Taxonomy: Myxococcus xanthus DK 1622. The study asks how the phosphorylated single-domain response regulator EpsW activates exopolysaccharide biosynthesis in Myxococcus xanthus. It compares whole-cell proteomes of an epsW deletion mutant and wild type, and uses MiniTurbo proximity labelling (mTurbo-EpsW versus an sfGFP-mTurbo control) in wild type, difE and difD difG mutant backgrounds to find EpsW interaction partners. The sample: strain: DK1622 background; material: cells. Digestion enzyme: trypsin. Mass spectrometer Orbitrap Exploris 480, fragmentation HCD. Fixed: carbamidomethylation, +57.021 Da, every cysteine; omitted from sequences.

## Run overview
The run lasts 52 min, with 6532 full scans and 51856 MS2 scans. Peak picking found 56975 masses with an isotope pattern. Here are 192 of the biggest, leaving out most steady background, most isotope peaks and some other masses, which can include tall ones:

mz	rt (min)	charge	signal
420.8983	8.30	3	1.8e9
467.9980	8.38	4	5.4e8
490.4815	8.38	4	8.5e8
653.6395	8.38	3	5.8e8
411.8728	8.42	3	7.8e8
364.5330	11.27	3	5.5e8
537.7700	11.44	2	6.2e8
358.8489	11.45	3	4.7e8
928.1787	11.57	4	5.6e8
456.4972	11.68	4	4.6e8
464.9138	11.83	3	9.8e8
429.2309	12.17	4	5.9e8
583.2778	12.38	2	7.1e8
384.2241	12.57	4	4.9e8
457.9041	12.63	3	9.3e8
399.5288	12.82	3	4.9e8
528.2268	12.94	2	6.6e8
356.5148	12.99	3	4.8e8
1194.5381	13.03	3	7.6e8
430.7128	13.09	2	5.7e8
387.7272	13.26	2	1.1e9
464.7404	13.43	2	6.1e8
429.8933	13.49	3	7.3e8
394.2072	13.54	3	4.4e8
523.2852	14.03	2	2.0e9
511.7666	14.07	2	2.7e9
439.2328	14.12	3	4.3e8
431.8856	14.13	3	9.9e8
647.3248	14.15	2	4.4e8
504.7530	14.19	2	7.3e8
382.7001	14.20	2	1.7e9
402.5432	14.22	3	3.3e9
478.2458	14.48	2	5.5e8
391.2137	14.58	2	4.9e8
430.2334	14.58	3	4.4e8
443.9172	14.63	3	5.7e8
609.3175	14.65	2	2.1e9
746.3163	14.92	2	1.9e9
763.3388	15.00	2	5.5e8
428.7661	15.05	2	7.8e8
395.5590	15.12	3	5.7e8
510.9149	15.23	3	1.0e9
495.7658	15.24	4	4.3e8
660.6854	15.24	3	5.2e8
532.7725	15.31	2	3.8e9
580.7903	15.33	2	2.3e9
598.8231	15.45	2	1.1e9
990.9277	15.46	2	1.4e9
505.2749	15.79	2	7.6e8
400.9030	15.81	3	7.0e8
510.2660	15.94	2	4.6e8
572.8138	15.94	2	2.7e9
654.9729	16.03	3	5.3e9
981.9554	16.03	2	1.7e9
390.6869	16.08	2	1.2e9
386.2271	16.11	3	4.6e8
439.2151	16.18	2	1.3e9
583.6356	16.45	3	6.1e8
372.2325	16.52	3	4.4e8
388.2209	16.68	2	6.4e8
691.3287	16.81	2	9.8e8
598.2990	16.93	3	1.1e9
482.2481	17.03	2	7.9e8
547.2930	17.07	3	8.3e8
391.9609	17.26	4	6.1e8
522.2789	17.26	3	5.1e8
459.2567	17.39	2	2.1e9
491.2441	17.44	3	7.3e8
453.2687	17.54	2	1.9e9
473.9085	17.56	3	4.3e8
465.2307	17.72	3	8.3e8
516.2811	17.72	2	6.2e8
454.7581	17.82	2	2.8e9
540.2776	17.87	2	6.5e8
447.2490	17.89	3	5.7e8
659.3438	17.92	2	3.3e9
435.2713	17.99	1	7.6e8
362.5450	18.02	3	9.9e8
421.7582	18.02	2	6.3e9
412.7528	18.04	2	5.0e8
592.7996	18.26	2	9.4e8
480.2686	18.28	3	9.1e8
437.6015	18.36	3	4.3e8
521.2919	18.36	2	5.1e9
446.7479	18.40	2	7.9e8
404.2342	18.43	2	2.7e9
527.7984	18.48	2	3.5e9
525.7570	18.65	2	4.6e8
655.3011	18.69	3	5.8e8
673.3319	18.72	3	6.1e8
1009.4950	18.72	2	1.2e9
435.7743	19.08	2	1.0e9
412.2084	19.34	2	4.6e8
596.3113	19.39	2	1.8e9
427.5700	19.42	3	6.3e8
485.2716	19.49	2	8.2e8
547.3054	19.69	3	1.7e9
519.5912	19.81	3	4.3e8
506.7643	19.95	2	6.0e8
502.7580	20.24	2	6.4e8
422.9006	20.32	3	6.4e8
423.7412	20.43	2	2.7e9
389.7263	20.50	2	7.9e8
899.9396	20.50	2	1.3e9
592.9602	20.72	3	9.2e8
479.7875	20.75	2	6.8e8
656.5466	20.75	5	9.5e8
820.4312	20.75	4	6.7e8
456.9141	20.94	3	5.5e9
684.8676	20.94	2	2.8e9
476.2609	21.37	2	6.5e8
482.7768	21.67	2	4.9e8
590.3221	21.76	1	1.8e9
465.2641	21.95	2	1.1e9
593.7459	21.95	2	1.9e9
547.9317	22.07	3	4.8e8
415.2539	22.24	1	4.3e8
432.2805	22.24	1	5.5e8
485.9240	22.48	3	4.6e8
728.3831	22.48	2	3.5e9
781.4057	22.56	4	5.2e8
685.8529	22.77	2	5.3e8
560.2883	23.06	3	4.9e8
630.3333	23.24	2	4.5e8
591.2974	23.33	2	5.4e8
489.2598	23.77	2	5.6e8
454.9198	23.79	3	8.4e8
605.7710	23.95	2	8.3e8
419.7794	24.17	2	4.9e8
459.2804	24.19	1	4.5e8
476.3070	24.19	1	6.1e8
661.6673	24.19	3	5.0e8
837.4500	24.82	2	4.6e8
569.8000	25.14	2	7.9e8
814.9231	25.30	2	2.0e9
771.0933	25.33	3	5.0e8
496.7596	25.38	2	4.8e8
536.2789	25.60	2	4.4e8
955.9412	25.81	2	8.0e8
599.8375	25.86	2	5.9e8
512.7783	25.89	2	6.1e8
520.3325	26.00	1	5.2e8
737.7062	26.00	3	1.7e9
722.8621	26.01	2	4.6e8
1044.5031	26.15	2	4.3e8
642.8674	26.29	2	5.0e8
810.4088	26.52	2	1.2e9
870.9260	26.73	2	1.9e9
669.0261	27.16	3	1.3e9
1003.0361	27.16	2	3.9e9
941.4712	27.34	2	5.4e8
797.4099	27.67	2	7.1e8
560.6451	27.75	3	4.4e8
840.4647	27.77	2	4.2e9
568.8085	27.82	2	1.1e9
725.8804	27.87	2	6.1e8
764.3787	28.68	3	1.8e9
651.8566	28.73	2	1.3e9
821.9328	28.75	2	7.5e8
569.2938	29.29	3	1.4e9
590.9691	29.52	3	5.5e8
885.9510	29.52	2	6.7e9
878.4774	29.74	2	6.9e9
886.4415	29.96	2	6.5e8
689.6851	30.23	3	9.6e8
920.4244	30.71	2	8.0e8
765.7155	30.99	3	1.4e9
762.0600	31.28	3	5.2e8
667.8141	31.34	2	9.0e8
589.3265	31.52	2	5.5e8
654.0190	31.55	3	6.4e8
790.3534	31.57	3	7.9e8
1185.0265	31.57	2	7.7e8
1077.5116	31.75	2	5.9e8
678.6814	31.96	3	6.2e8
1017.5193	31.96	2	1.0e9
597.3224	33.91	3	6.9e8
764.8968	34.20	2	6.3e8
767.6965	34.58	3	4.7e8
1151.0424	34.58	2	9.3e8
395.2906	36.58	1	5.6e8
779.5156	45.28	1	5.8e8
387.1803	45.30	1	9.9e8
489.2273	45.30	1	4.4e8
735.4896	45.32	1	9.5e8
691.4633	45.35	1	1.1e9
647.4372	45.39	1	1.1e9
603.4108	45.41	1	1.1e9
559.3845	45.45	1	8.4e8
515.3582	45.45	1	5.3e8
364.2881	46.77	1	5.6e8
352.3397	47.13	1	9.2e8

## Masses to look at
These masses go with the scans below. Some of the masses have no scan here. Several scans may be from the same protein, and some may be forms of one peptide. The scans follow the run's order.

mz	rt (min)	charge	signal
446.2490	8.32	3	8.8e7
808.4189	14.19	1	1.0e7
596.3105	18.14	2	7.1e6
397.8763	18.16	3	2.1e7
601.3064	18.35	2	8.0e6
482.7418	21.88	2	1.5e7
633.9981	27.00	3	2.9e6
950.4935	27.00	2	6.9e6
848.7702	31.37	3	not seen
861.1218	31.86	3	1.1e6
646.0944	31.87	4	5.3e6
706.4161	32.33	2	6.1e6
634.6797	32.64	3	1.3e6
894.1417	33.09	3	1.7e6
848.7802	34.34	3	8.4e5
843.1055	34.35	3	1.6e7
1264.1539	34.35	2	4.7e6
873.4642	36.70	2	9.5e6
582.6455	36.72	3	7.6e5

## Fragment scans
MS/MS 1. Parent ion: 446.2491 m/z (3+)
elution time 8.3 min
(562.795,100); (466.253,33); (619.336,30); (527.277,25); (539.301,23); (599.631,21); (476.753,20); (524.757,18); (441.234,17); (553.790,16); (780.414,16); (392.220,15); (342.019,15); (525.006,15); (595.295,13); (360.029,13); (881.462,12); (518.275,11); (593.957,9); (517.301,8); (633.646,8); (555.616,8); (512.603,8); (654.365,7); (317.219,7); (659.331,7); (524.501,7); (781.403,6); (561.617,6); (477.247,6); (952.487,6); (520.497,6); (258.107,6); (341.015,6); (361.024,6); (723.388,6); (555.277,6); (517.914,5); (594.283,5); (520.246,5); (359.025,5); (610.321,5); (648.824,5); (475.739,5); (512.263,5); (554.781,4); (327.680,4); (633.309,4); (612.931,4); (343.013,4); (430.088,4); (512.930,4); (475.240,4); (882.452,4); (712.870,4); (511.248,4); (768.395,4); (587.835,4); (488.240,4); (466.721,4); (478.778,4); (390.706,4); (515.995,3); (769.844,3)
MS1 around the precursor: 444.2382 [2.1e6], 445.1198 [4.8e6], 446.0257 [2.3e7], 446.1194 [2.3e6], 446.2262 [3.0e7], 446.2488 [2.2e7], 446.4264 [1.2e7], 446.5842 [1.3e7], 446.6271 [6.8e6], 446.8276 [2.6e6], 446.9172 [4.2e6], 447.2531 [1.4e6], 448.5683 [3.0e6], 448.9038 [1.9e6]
Candidates, best first: {"VLATATGKEPGHR": "very strong"}
Interpreted peaks: {"y4": 466.253, "y5": 595.295, "y6": 723.388, "y7": 780.414, "y7^2": 390.706, "y8": 881.462, "y8^2": 441.234, "y9^2": 476.753, "y10^2": 527.277, "y11^2": 562.795, "y12^2": 619.336, "y10-18^2": 518.275, "y11-18^2": 553.790}

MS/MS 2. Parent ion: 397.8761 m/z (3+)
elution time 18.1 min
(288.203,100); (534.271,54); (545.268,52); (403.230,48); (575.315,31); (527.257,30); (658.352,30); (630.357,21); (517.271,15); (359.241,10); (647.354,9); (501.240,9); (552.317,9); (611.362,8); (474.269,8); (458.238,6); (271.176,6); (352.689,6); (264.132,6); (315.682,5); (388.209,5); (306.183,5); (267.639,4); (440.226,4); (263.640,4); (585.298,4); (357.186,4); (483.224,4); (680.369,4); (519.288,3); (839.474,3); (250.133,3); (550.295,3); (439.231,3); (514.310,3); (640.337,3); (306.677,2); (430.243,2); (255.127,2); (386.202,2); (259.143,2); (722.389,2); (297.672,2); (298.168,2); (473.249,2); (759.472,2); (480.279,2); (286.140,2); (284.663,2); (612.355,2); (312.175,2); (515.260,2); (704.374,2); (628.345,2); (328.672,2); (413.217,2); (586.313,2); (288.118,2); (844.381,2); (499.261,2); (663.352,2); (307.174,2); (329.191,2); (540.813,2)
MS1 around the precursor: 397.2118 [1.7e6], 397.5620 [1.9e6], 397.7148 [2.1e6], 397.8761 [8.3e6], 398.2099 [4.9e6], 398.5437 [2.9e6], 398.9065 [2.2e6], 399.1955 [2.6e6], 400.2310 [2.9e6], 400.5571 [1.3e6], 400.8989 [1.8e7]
Candidates, best first: {"ARETSLMDLR": "very strong"}
Interpreted peaks: {"y2": 288.203, "y3": 403.230, "y4": 534.271, "y4^2": 267.639, "y5": 647.354, "b3": 357.186, "b4": 458.238, "b5": 545.268, "b6": 658.352, "y2-17": 271.176, "y3-17": 386.202, "b4-18": 440.226, "b5-18": 527.257, "b5-18^2": 264.132, "b6-18": 640.337, "a3": 329.191, "a4": 430.243, "a5": 517.271, "a6": 630.357}

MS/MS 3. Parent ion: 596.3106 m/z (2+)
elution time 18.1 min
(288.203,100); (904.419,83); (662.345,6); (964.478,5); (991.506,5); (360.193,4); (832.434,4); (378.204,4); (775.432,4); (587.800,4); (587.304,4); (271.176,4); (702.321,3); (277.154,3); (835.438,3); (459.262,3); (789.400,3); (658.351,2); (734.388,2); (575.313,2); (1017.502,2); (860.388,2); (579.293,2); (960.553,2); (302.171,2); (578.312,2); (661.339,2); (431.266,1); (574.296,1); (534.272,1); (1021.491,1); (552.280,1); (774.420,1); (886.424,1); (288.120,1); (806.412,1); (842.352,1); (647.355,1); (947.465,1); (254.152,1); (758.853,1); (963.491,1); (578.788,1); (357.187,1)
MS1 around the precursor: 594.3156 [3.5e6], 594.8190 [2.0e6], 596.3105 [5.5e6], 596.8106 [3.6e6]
Same neutral mass as scan 2, at another charge and at about the same time. The peaks in common include scan 2's b3, b6, y2, y4 and y5.
Candidates, best first: {"ARETSLMDLR": "very strong"}
Interpreted peaks: {"y2": 288.203, "y4": 534.272, "y5": 647.355, "y6": 734.388, "y7": 835.438, "y8": 964.478, "b3": 357.187, "b6": 658.351, "b7": 789.400, "b8": 904.419, "b9": 1017.502, "y2-17": 271.176, "y9-17^2": 552.280, "precursor-18^2": 587.304, "precursor-17^2": 587.800, "int TSL": 302.171}

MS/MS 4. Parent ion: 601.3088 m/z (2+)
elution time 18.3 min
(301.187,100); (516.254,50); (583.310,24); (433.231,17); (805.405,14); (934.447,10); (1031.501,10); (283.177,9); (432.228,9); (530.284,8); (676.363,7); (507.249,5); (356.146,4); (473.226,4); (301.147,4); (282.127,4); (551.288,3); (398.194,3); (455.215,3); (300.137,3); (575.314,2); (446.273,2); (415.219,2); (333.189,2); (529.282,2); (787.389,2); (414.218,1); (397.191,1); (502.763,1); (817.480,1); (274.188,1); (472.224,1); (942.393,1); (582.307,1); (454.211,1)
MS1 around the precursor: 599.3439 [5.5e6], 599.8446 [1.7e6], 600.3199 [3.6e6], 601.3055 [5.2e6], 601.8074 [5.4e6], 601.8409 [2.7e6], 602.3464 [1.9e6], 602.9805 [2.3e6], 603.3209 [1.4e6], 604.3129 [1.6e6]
Candidates, best first: {"GLPEETELSAR": "very strong"}
Interpreted peaks: {"y3": 333.189, "y4": 446.273, "y5": 575.314, "y6": 676.363, "y7": 805.405, "y8": 934.447, "y9": 1031.501, "y9^2": 516.254, "y7-18": 787.389, "y9-18^2": 507.249, "int PEE": 356.146, "int ETEL": 473.226}

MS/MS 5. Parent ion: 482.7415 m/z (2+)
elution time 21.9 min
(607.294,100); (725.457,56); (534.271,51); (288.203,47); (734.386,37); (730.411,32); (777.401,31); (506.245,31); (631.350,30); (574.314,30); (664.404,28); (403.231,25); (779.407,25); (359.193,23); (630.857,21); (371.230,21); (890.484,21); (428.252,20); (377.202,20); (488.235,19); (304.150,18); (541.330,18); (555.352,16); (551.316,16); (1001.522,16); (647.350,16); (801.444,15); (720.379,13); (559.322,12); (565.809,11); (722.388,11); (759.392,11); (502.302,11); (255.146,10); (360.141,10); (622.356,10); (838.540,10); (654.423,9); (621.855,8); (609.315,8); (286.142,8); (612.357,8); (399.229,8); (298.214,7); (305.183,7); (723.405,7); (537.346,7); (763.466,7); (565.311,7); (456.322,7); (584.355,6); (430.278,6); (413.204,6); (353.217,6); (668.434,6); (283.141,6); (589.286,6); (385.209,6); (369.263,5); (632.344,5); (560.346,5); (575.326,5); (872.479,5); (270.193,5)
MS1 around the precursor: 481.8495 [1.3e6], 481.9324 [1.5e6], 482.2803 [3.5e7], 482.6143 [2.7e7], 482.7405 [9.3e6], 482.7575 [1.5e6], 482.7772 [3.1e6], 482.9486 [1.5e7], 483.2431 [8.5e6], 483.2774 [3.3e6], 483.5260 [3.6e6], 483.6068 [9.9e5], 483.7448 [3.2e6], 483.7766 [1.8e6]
Compared with scan 2, the neutral mass is about 227.14 Da lighter. Shared peaks include scan 2's y2, y3, y4 and y5.
Candidates, best first: {"ETSLMDLR": "strong"}
Interpreted peaks: {"y2": 288.203, "y3": 403.231, "y4": 534.271, "y5": 647.350, "y6": 734.386, "y2-18": 270.193, "b4-18": 413.204}
Likely interfering peptide: ALIKELGLTEETK (3+, m/z 482.28): b3 298.214, y3 377.202, y4 506.245, b5 555.352, y5 607.294, b6 668.434, y6 720.379, b7 725.457, y7 777.401, b8 838.540, y8 890.484

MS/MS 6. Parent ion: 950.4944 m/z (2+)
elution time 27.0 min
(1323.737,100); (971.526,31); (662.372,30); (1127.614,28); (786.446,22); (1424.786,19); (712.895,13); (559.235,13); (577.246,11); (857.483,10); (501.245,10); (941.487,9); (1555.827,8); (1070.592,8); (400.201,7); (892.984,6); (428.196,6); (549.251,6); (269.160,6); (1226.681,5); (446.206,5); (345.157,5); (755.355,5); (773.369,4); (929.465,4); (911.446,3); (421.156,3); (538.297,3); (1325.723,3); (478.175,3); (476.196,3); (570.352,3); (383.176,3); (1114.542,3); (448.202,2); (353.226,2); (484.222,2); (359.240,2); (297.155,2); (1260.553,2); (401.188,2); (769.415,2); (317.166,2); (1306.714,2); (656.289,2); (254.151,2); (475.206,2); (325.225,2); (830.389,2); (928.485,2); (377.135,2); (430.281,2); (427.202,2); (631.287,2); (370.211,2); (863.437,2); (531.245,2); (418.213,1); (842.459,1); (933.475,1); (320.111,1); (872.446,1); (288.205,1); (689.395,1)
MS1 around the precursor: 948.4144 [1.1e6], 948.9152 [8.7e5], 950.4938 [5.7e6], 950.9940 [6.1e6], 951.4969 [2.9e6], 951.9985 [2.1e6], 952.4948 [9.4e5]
Candidates, best first: {"GVGMMTPVGVNAPSTAAAIR": "very strong"}
Interpreted peaks: {"y2": 288.205, "y3": 359.240, "y4": 430.281, "y7": 689.395, "y8": 786.446, "y9": 857.483, "y10": 971.526, "y11": 1070.592, "y12": 1127.614, "y13": 1226.681, "y14": 1323.737, "y14^2": 662.372, "y15": 1424.786, "y15^2": 712.895, "y16": 1555.827, "y18^2": 872.446, "b4": 345.157, "b5": 476.196, "b6": 577.246, "b8": 773.369, "b9": 830.389, "b10": 929.465, "b12": 1114.542, "y8-17": 769.415, "y14-17": 1306.714, "y18-18^2": 863.437, "b6-18": 559.235, "b7-18": 656.289, "b8-18": 755.355, "b10-18": 911.446, "a4": 317.166, "a5": 448.202, "a6": 549.251, "precursor-18^2": 941.487, "int PVG": 254.151, "int GMM": 320.111, "int VGVN": 370.211, "int GMMT": 421.156, "int PVGVNA": 538.297}

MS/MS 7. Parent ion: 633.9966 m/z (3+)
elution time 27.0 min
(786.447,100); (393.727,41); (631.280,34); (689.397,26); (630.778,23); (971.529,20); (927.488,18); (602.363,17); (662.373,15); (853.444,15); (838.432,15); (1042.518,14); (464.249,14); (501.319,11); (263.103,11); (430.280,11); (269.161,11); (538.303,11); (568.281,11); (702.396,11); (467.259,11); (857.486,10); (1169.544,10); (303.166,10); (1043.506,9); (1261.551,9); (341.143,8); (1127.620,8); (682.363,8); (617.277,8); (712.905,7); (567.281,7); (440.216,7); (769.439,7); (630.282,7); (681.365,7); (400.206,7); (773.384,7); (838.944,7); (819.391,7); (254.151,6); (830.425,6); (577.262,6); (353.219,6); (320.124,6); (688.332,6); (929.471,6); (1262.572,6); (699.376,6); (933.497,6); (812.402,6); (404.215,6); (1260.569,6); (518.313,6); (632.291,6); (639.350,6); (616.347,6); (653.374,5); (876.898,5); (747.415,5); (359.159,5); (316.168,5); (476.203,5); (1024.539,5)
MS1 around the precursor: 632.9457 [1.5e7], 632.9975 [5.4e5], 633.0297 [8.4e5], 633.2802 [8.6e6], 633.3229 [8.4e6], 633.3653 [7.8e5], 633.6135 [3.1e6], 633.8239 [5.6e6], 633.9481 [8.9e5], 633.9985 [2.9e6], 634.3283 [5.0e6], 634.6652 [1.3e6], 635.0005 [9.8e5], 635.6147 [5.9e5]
The same neutral mass as scan 6, in a different charge state and at about the same time. Shared peaks include that scan's y4, y7, y8, y9, y10, y12, y14^2 and y15^2.
Candidates, best first: {"GVGMMTPVGVNAPSTAAAIR": "very strong"}
Interpreted peaks: {"y4": 430.280, "y5": 501.319, "y6": 602.363, "y7": 689.397, "y8": 786.447, "y8^2": 393.727, "y9": 857.486, "y10": 971.529, "y12": 1127.620, "y14^2": 662.373, "y15^2": 712.905, "b5": 476.203, "b8": 773.384, "b10": 929.471, "b11": 1043.506, "y14-18^2": 653.374, "int PVG": 254.151, "int PVGV": 353.219, "int PVGVNA": 538.303}

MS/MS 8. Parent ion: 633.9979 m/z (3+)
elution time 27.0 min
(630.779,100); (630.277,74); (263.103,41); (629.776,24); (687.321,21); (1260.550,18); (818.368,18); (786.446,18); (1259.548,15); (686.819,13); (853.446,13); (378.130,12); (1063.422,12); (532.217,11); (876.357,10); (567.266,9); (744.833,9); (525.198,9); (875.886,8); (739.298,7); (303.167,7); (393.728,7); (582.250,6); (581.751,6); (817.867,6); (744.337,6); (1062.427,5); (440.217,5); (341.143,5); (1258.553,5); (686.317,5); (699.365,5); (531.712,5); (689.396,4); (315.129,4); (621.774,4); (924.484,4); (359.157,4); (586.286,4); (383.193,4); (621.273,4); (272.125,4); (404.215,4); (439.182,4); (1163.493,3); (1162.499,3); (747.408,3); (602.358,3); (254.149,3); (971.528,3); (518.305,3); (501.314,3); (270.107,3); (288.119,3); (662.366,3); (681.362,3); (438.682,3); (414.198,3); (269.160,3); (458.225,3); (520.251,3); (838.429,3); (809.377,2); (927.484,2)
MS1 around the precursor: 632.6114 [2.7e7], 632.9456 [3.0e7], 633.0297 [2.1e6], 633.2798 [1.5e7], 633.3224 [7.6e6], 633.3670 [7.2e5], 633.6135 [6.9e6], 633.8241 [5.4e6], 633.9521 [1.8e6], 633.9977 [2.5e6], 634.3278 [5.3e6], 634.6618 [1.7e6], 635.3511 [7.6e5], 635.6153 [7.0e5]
The same neutral mass as scan 6, at another charge and at about the same time. The peaks in common include scan 6's y7, y8, y10 and y14^2.
Candidates, best first: {"GVGMMTPVGVNAPSTAAAIR": "moderate"}
Interpreted peaks: {"y5": 501.314, "y6": 602.358, "y7": 689.396, "y8": 786.446, "y8^2": 393.728, "y10": 971.528, "y14^2": 662.366}

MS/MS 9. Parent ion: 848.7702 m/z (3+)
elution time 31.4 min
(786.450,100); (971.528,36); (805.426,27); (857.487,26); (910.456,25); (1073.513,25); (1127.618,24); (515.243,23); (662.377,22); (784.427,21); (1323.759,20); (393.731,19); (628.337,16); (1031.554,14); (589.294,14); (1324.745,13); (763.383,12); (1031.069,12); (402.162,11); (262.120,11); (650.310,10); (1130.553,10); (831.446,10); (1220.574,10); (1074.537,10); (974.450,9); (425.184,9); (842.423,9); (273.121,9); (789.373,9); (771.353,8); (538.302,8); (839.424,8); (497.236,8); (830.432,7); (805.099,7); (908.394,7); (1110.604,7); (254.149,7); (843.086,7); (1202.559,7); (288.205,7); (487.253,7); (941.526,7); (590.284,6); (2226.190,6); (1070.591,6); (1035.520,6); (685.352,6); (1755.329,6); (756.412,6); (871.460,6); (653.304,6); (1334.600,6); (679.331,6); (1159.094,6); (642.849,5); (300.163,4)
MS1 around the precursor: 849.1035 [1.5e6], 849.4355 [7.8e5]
Candidates, best first: {"SGGAEILGVGM[Oxidation]MTPVGVNAPSTAAAIR picked at isotope +1": "moderate", "SGGAEILGVGMM[Oxidation]TPVGVNAPSTAAAIR picked at isotope +1": "very weak"}
The site of the modification is ambiguous.
Interpreted peaks for the first candidate: {"y2": 288.205, "y8": 786.450, "y8^2": 393.731, "y9": 857.487, "y10": 971.528, "y11": 1070.591, "y12": 1127.618, "y14": 1323.759, "y14^2": 662.377, "b4": 273.121, "b5": 402.162, "b6": 515.243, "b7": 628.337, "b8": 685.352, "b9": 784.427, "b13": 1220.574, "y12-17": 1110.604, "b6-18": 497.236, "b13-18": 1202.559, "a6": 487.253, "precursor-18^3": 842.423, "int PVG": 254.149, "int PVGVNA": 538.302}

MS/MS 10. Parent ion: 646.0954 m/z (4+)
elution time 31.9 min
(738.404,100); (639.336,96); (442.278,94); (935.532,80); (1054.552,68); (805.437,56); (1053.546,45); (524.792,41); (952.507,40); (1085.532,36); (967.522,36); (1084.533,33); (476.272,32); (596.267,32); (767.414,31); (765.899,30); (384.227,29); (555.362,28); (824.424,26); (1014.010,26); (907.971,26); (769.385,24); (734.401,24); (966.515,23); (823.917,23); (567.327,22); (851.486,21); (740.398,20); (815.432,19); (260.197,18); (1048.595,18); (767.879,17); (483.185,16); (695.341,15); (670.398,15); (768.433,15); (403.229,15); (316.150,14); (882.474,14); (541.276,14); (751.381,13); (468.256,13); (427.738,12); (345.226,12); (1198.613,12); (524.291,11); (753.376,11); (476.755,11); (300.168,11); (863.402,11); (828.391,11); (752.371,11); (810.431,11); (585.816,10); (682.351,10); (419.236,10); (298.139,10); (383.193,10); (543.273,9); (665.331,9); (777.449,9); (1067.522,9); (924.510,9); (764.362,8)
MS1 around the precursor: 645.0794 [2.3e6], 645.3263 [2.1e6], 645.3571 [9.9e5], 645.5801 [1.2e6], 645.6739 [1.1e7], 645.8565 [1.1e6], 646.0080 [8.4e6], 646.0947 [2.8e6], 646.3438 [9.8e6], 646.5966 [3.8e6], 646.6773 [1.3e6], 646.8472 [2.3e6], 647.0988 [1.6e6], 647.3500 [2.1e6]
Candidates, best first: {"FRPYLGAFVSEEHLPAPDLPVAR": "very strong"}
Interpreted peaks: {"y3": 345.226, "y4": 442.278, "y5": 555.362, "y6": 670.398, "y7^2": 384.227, "y9": 935.532, "y14^2": 765.899, "y15^2": 815.432, "b6": 734.401, "b7": 805.437, "b8": 952.507, "b8^2": 476.755, "b14^2": 823.917, "b16^2": 907.971, "b18^2": 1014.010, "a8": 924.510, "int VSE-18": 298.139, "int VSE": 316.150, "int SEEH": 483.185, "b14^2 M+1": 824.424}

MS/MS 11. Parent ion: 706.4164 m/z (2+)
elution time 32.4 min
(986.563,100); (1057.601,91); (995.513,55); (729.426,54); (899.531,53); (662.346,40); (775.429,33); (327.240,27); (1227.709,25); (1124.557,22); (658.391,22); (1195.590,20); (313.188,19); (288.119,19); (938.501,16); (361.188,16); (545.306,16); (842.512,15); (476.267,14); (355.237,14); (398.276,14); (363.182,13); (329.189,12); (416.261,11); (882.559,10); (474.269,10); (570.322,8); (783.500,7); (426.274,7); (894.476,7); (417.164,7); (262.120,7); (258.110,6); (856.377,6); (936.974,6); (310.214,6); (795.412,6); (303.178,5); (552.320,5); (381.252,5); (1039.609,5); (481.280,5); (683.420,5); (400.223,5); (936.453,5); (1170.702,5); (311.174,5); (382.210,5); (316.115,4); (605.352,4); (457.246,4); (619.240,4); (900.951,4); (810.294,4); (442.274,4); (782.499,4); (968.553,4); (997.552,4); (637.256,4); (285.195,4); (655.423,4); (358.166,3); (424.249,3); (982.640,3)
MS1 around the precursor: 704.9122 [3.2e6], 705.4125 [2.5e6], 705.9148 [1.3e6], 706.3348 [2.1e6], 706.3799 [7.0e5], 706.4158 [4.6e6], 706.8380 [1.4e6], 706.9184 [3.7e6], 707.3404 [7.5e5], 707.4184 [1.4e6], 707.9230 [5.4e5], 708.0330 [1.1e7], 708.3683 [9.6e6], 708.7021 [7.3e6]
Candidates, best first: {"ALGLASGIALELQR": "very strong"}
Interpreted peaks: {"y2": 303.178, "y3": 416.261, "y4": 545.306, "y5": 658.391, "y6": 729.426, "y7": 842.512, "y8": 899.531, "y9": 986.563, "y10": 1057.601, "y11": 1170.702, "y12": 1227.709, "b4": 355.237, "b5": 426.274, "b7": 570.322, "b8": 683.420, "y9-18": 968.553, "y10-18": 1039.609, "y12-18^2": 605.352, "b7-18": 552.320, "a4": 327.240, "a5": 398.276}
Likely interfering peptide: TDAEGYIWLMGR (2+, m/z 706.34): b3 288.119, y3 363.182, b4 417.164, y4 476.267, y5 662.346, y6 775.429, y7 938.501, y8 995.513, y9 1124.557, y10 1195.590

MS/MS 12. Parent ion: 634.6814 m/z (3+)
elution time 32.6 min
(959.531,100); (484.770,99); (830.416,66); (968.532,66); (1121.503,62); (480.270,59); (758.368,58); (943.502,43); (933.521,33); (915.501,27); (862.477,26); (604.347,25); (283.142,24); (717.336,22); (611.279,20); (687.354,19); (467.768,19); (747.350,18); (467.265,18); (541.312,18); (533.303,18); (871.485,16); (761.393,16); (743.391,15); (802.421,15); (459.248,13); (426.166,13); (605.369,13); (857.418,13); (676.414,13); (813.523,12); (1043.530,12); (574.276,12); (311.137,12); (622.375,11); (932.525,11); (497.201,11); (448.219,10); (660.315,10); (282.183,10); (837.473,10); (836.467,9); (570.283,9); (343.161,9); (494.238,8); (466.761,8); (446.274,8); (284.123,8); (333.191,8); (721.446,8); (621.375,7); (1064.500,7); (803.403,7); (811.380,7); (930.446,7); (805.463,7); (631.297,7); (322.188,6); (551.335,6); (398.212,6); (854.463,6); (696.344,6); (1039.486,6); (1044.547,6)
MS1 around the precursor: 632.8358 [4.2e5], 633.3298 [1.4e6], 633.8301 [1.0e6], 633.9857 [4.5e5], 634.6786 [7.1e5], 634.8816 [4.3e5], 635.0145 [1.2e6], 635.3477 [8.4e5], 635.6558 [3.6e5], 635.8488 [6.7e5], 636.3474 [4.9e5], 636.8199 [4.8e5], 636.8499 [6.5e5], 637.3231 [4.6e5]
Candidates, best first: {"RYGPADGLIPGEAAVFLR": "strong"}
Interpreted peaks: {"y5": 605.369, "y6": 676.414, "y7": 805.463, "y8": 862.477, "y9": 959.531, "y9^2": 480.270, "b6": 660.315, "b7": 717.336, "b8": 830.416, "b9": 943.502, "a8": 802.421, "a9": 915.501, "int PAD": 284.123}
Likely interfering peptide: FHLYTVPGQVFYDASR (3+, m/z 633.98): y3 333.191, y4 448.219, y5 611.279, y7 857.418, b9 1043.530

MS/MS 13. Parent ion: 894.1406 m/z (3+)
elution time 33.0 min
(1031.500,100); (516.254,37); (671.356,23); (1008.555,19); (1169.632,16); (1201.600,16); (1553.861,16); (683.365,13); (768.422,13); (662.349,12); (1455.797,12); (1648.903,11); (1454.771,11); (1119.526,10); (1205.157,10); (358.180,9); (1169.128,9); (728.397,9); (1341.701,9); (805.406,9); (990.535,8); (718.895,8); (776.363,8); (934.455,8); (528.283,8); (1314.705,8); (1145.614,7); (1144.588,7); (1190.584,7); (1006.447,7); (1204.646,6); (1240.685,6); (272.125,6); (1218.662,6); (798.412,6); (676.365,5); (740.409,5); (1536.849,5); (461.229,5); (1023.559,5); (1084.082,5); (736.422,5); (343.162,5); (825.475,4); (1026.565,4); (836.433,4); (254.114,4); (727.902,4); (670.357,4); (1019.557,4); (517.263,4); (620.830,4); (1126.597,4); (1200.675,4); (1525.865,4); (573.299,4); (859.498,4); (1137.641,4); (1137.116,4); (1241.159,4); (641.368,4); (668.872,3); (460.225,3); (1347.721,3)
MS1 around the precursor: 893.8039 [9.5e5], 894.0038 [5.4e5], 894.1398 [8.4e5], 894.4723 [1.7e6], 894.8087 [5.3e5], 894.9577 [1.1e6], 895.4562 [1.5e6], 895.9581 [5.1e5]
Candidates, best first: {"EAAAGLERPLPLM[Oxidation]LGLPEETELSAR picked at isotope +1": "very strong"}
Interpreted peaks: {"y6": 676.365, "y7": 805.406, "y8": 934.455, "y9": 1031.500, "y9^2": 516.254, "y10": 1144.588, "y11": 1201.600, "y12": 1314.705, "y15^2": 836.433, "y18^2": 1019.557, "y19^2": 1084.082, "y21^2": 1169.128, "y22^2": 1204.646, "b3": 272.125, "b4": 343.162, "b8": 798.412, "b10": 1008.555, "b13^2": 683.365, "b15^2": 768.422, "b16": 1648.903, "b3-18": 254.114, "b10-18": 990.535, "b12-18": 1200.675, "b13-18": 1347.721, "int PLM[Oxidation]": 358.180, "int PLM[Oxidation]LG": 528.283, "int PLM[Oxidation]LGL": 641.368, "y21^2 M+1": 1169.632, "y22^2 M+1": 1205.157}

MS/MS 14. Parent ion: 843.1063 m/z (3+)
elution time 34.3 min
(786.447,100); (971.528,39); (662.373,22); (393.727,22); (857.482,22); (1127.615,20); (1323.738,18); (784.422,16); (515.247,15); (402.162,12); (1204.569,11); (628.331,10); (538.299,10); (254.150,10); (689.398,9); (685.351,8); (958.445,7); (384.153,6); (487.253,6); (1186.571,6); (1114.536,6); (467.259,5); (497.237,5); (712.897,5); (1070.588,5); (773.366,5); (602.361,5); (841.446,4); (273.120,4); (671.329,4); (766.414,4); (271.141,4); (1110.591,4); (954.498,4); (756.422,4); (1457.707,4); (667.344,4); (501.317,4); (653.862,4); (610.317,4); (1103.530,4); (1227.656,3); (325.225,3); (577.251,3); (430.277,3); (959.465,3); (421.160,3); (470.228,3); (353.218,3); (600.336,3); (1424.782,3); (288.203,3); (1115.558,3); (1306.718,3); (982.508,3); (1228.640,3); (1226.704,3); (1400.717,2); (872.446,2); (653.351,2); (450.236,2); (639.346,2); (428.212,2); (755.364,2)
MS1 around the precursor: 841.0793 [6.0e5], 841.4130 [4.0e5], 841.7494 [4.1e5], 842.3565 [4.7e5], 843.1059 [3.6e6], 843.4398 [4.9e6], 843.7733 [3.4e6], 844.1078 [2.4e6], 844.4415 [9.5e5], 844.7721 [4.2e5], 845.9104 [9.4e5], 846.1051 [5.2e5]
Relative to scan 6, the neutral mass is about 627.32 Da heavier. Recurring here: scan 6's y10, y11, y12, y14, y14^2, y15, y15^2 and y18^2. Moved by the same mass: that scan's b5 to 1103.530 (b12 here), b6 to 1204.569 (b13 here), b9 to 1457.707 (b16 here).
Candidates, best first: {"SGGAEILGVGMMTPVGVNAPSTAAAIR": "very strong"}
Interpreted peaks: {"y2": 288.203, "y4": 430.277, "y5": 501.317, "y6": 602.361, "y7": 689.398, "y8": 786.447, "y8^2": 393.727, "y9": 857.482, "y10": 971.528, "y11": 1070.588, "y12": 1127.615, "y14": 1323.738, "y14^2": 662.373, "y15": 1424.782, "y15^2": 712.897, "y18^2": 872.446, "b4": 273.120, "b5": 402.162, "b6": 515.247, "b7": 628.331, "b8": 685.351, "b9": 784.422, "b10": 841.446, "b12": 1103.530, "b13": 1204.569, "b16": 1457.707, "y10-17": 954.498, "y12-17": 1110.591, "y14-17": 1306.718, "y14-17^2": 653.862, "b5-18": 384.153, "b6-18": 497.237, "b7-18": 610.317, "b8-18": 667.344, "b9-18": 766.414, "b13-18": 1186.571, "a6": 487.253, "a7": 600.336, "a9": 756.422, "int PVG": 254.150, "int GVN": 271.141, "int PVGV": 353.218, "int GMMT": 421.160, "int PSTAA": 428.212, "int PVGVN": 467.259, "int PVGVNA": 538.299}

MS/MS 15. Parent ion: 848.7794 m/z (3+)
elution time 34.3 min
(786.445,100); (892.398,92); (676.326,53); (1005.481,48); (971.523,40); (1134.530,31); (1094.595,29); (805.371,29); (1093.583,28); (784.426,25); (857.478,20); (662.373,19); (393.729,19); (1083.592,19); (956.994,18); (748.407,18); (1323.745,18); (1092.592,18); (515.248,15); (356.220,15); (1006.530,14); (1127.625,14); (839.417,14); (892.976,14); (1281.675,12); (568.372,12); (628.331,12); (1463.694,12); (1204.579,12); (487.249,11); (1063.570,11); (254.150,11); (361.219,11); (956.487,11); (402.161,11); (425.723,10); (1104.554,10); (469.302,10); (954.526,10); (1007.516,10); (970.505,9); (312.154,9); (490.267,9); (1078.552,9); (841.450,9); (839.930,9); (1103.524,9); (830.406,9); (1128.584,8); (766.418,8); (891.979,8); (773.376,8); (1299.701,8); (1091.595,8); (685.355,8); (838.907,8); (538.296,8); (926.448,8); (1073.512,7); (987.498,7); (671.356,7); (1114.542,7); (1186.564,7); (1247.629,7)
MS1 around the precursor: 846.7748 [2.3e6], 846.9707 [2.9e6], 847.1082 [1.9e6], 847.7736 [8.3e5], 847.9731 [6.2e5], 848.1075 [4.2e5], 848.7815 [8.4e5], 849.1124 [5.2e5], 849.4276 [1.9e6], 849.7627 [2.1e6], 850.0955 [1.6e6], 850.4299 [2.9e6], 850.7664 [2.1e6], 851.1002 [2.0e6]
Candidates, best first: {"SGGAEILGVGMM[Oxidation]TPVGVNAPSTAAAIR picked at isotope +1": "weak", "SGGAEILGVGM[Oxidation]MTPVGVNAPSTAAAIR picked at isotope +1": "very weak"}
The site of the modification is ambiguous.
Interpreted peaks for the first candidate: {"y8": 786.445, "y8^2": 393.729, "y9": 857.478, "y10": 971.523, "y12": 1127.625, "y14": 1323.745, "y14^2": 662.373, "b5": 402.161, "b6": 515.248, "b7": 628.331, "b8": 685.355, "b9": 784.426, "b10": 841.450, "y21-17^2": 1006.530, "b9-18": 766.418, "a6": 487.249, "int PVG": 254.150, "int EIL": 356.220}

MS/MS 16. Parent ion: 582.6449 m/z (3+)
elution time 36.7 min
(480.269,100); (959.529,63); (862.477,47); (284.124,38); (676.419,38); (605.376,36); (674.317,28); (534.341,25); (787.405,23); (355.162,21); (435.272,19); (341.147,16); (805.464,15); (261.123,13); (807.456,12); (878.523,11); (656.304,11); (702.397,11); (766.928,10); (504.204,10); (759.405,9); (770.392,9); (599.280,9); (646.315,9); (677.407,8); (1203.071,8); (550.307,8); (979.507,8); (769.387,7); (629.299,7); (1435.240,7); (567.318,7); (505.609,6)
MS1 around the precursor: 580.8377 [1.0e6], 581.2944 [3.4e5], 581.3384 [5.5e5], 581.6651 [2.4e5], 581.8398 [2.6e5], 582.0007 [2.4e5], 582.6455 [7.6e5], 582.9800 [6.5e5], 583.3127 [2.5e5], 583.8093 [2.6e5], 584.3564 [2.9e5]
Compared with scan 12, this peptide measures about 156.11 Da lighter. Recurring here: that scan's y5, y6, y7, y8, y9 and y9^2. Shifted by that mass: that scan's b6 to 504.204 (b5 here), b8 to 674.317 (b7 here), b9 to 787.405 (b8 here).
Candidates, best first: {"YGPADGLIPGEAAVFLR": "very strong"}
Interpreted peaks: {"y3": 435.272, "y4": 534.341, "y5": 605.376, "y6": 676.419, "y7": 805.464, "y8": 862.477, "y9": 959.529, "y9^2": 480.269, "b5": 504.204, "b7": 674.317, "b8": 787.405, "b7-18": 656.304, "b8-18": 769.387, "a8": 759.405, "int PAD": 284.124, "int GPAD": 341.147, "int PGEA": 355.162, "int PADGLI": 567.318}

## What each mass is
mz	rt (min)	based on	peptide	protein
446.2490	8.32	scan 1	VLATATGKEPGHR	Beta-ketoacyl synthase N-terminal domain-containing protein (Q1DAJ8)
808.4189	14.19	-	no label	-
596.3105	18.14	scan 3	ARETSLMDLR	Beta-ketoacyl synthase N-terminal domain-containing protein (Q1DAJ8)
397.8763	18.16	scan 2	ARETSLMDLR	Beta-ketoacyl synthase N-terminal domain-containing protein (Q1DAJ8)
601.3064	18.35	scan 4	GLPEETELSAR	Beta-ketoacyl synthase N-terminal domain-containing protein (Q1DAJ8)
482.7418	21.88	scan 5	ETSLMDLR	Beta-ketoacyl synthase N-terminal domain-containing protein (Q1DAJ8)
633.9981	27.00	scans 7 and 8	GVGMMTPVGVNAPSTAAAIR	Beta-ketoacyl synthase N-terminal domain-containing protein (Q1DAJ8)
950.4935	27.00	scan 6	GVGMMTPVGVNAPSTAAAIR	Beta-ketoacyl synthase N-terminal domain-containing protein (Q1DAJ8)
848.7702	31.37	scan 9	SGGAEILGVGM[Oxidation]MTPVGVNAPSTAAAIR picked at isotope +1 (site uncertain)	Beta-ketoacyl synthase N-terminal domain-containing protein (Q1DAJ8)
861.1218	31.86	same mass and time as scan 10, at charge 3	FRPYLGAFVSEEHLPAPDLPVAR	Beta-ketoacyl synthase N-terminal domain-containing protein (Q1DAJ8)
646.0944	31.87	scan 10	FRPYLGAFVSEEHLPAPDLPVAR	Beta-ketoacyl synthase N-terminal domain-containing protein (Q1DAJ8)
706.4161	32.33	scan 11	ALGLASGIALELQR	Beta-ketoacyl synthase N-terminal domain-containing protein (Q1DAJ8)
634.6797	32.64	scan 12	RYGPADGLIPGEAAVFLR	Beta-ketoacyl synthase N-terminal domain-containing protein (Q1DAJ8)
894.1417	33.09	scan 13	EAAAGLERPLPLM[Oxidation]LGLPEETELSAR picked at isotope +1	Beta-ketoacyl synthase N-terminal domain-containing protein (Q1DAJ8)
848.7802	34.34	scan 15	SGGAEILGVGMM[Oxidation]TPVGVNAPSTAAAIR picked at isotope +1 (site uncertain)	Beta-ketoacyl synthase N-terminal domain-containing protein (Q1DAJ8)
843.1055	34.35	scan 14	SGGAEILGVGMMTPVGVNAPSTAAAIR	Beta-ketoacyl synthase N-terminal domain-containing protein (Q1DAJ8)
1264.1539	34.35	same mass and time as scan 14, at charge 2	SGGAEILGVGMMTPVGVNAPSTAAAIR	Beta-ketoacyl synthase N-terminal domain-containing protein (Q1DAJ8)
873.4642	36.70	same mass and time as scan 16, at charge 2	YGPADGLIPGEAAVFLR	Beta-ketoacyl synthase N-terminal domain-containing protein (Q1DAJ8)
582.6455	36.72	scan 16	YGPADGLIPGEAAVFLR	Beta-ketoacyl synthase N-terminal domain-containing protein (Q1DAJ8)

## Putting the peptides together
- Scans 1, 2, 3, 4, 5, 6, 7, 9, 10, 11, 12, 13, 14, 15 and 16: 11 peptides of Beta-ketoacyl synthase N-terminal domain-containing protein (MXAN_2097, Q1DAJ8). These scans cover residues 2-28, 34-66, 85-109, 118-131, 186-203 and 221-233 of its 354 residues. Scan 8 may belong here too.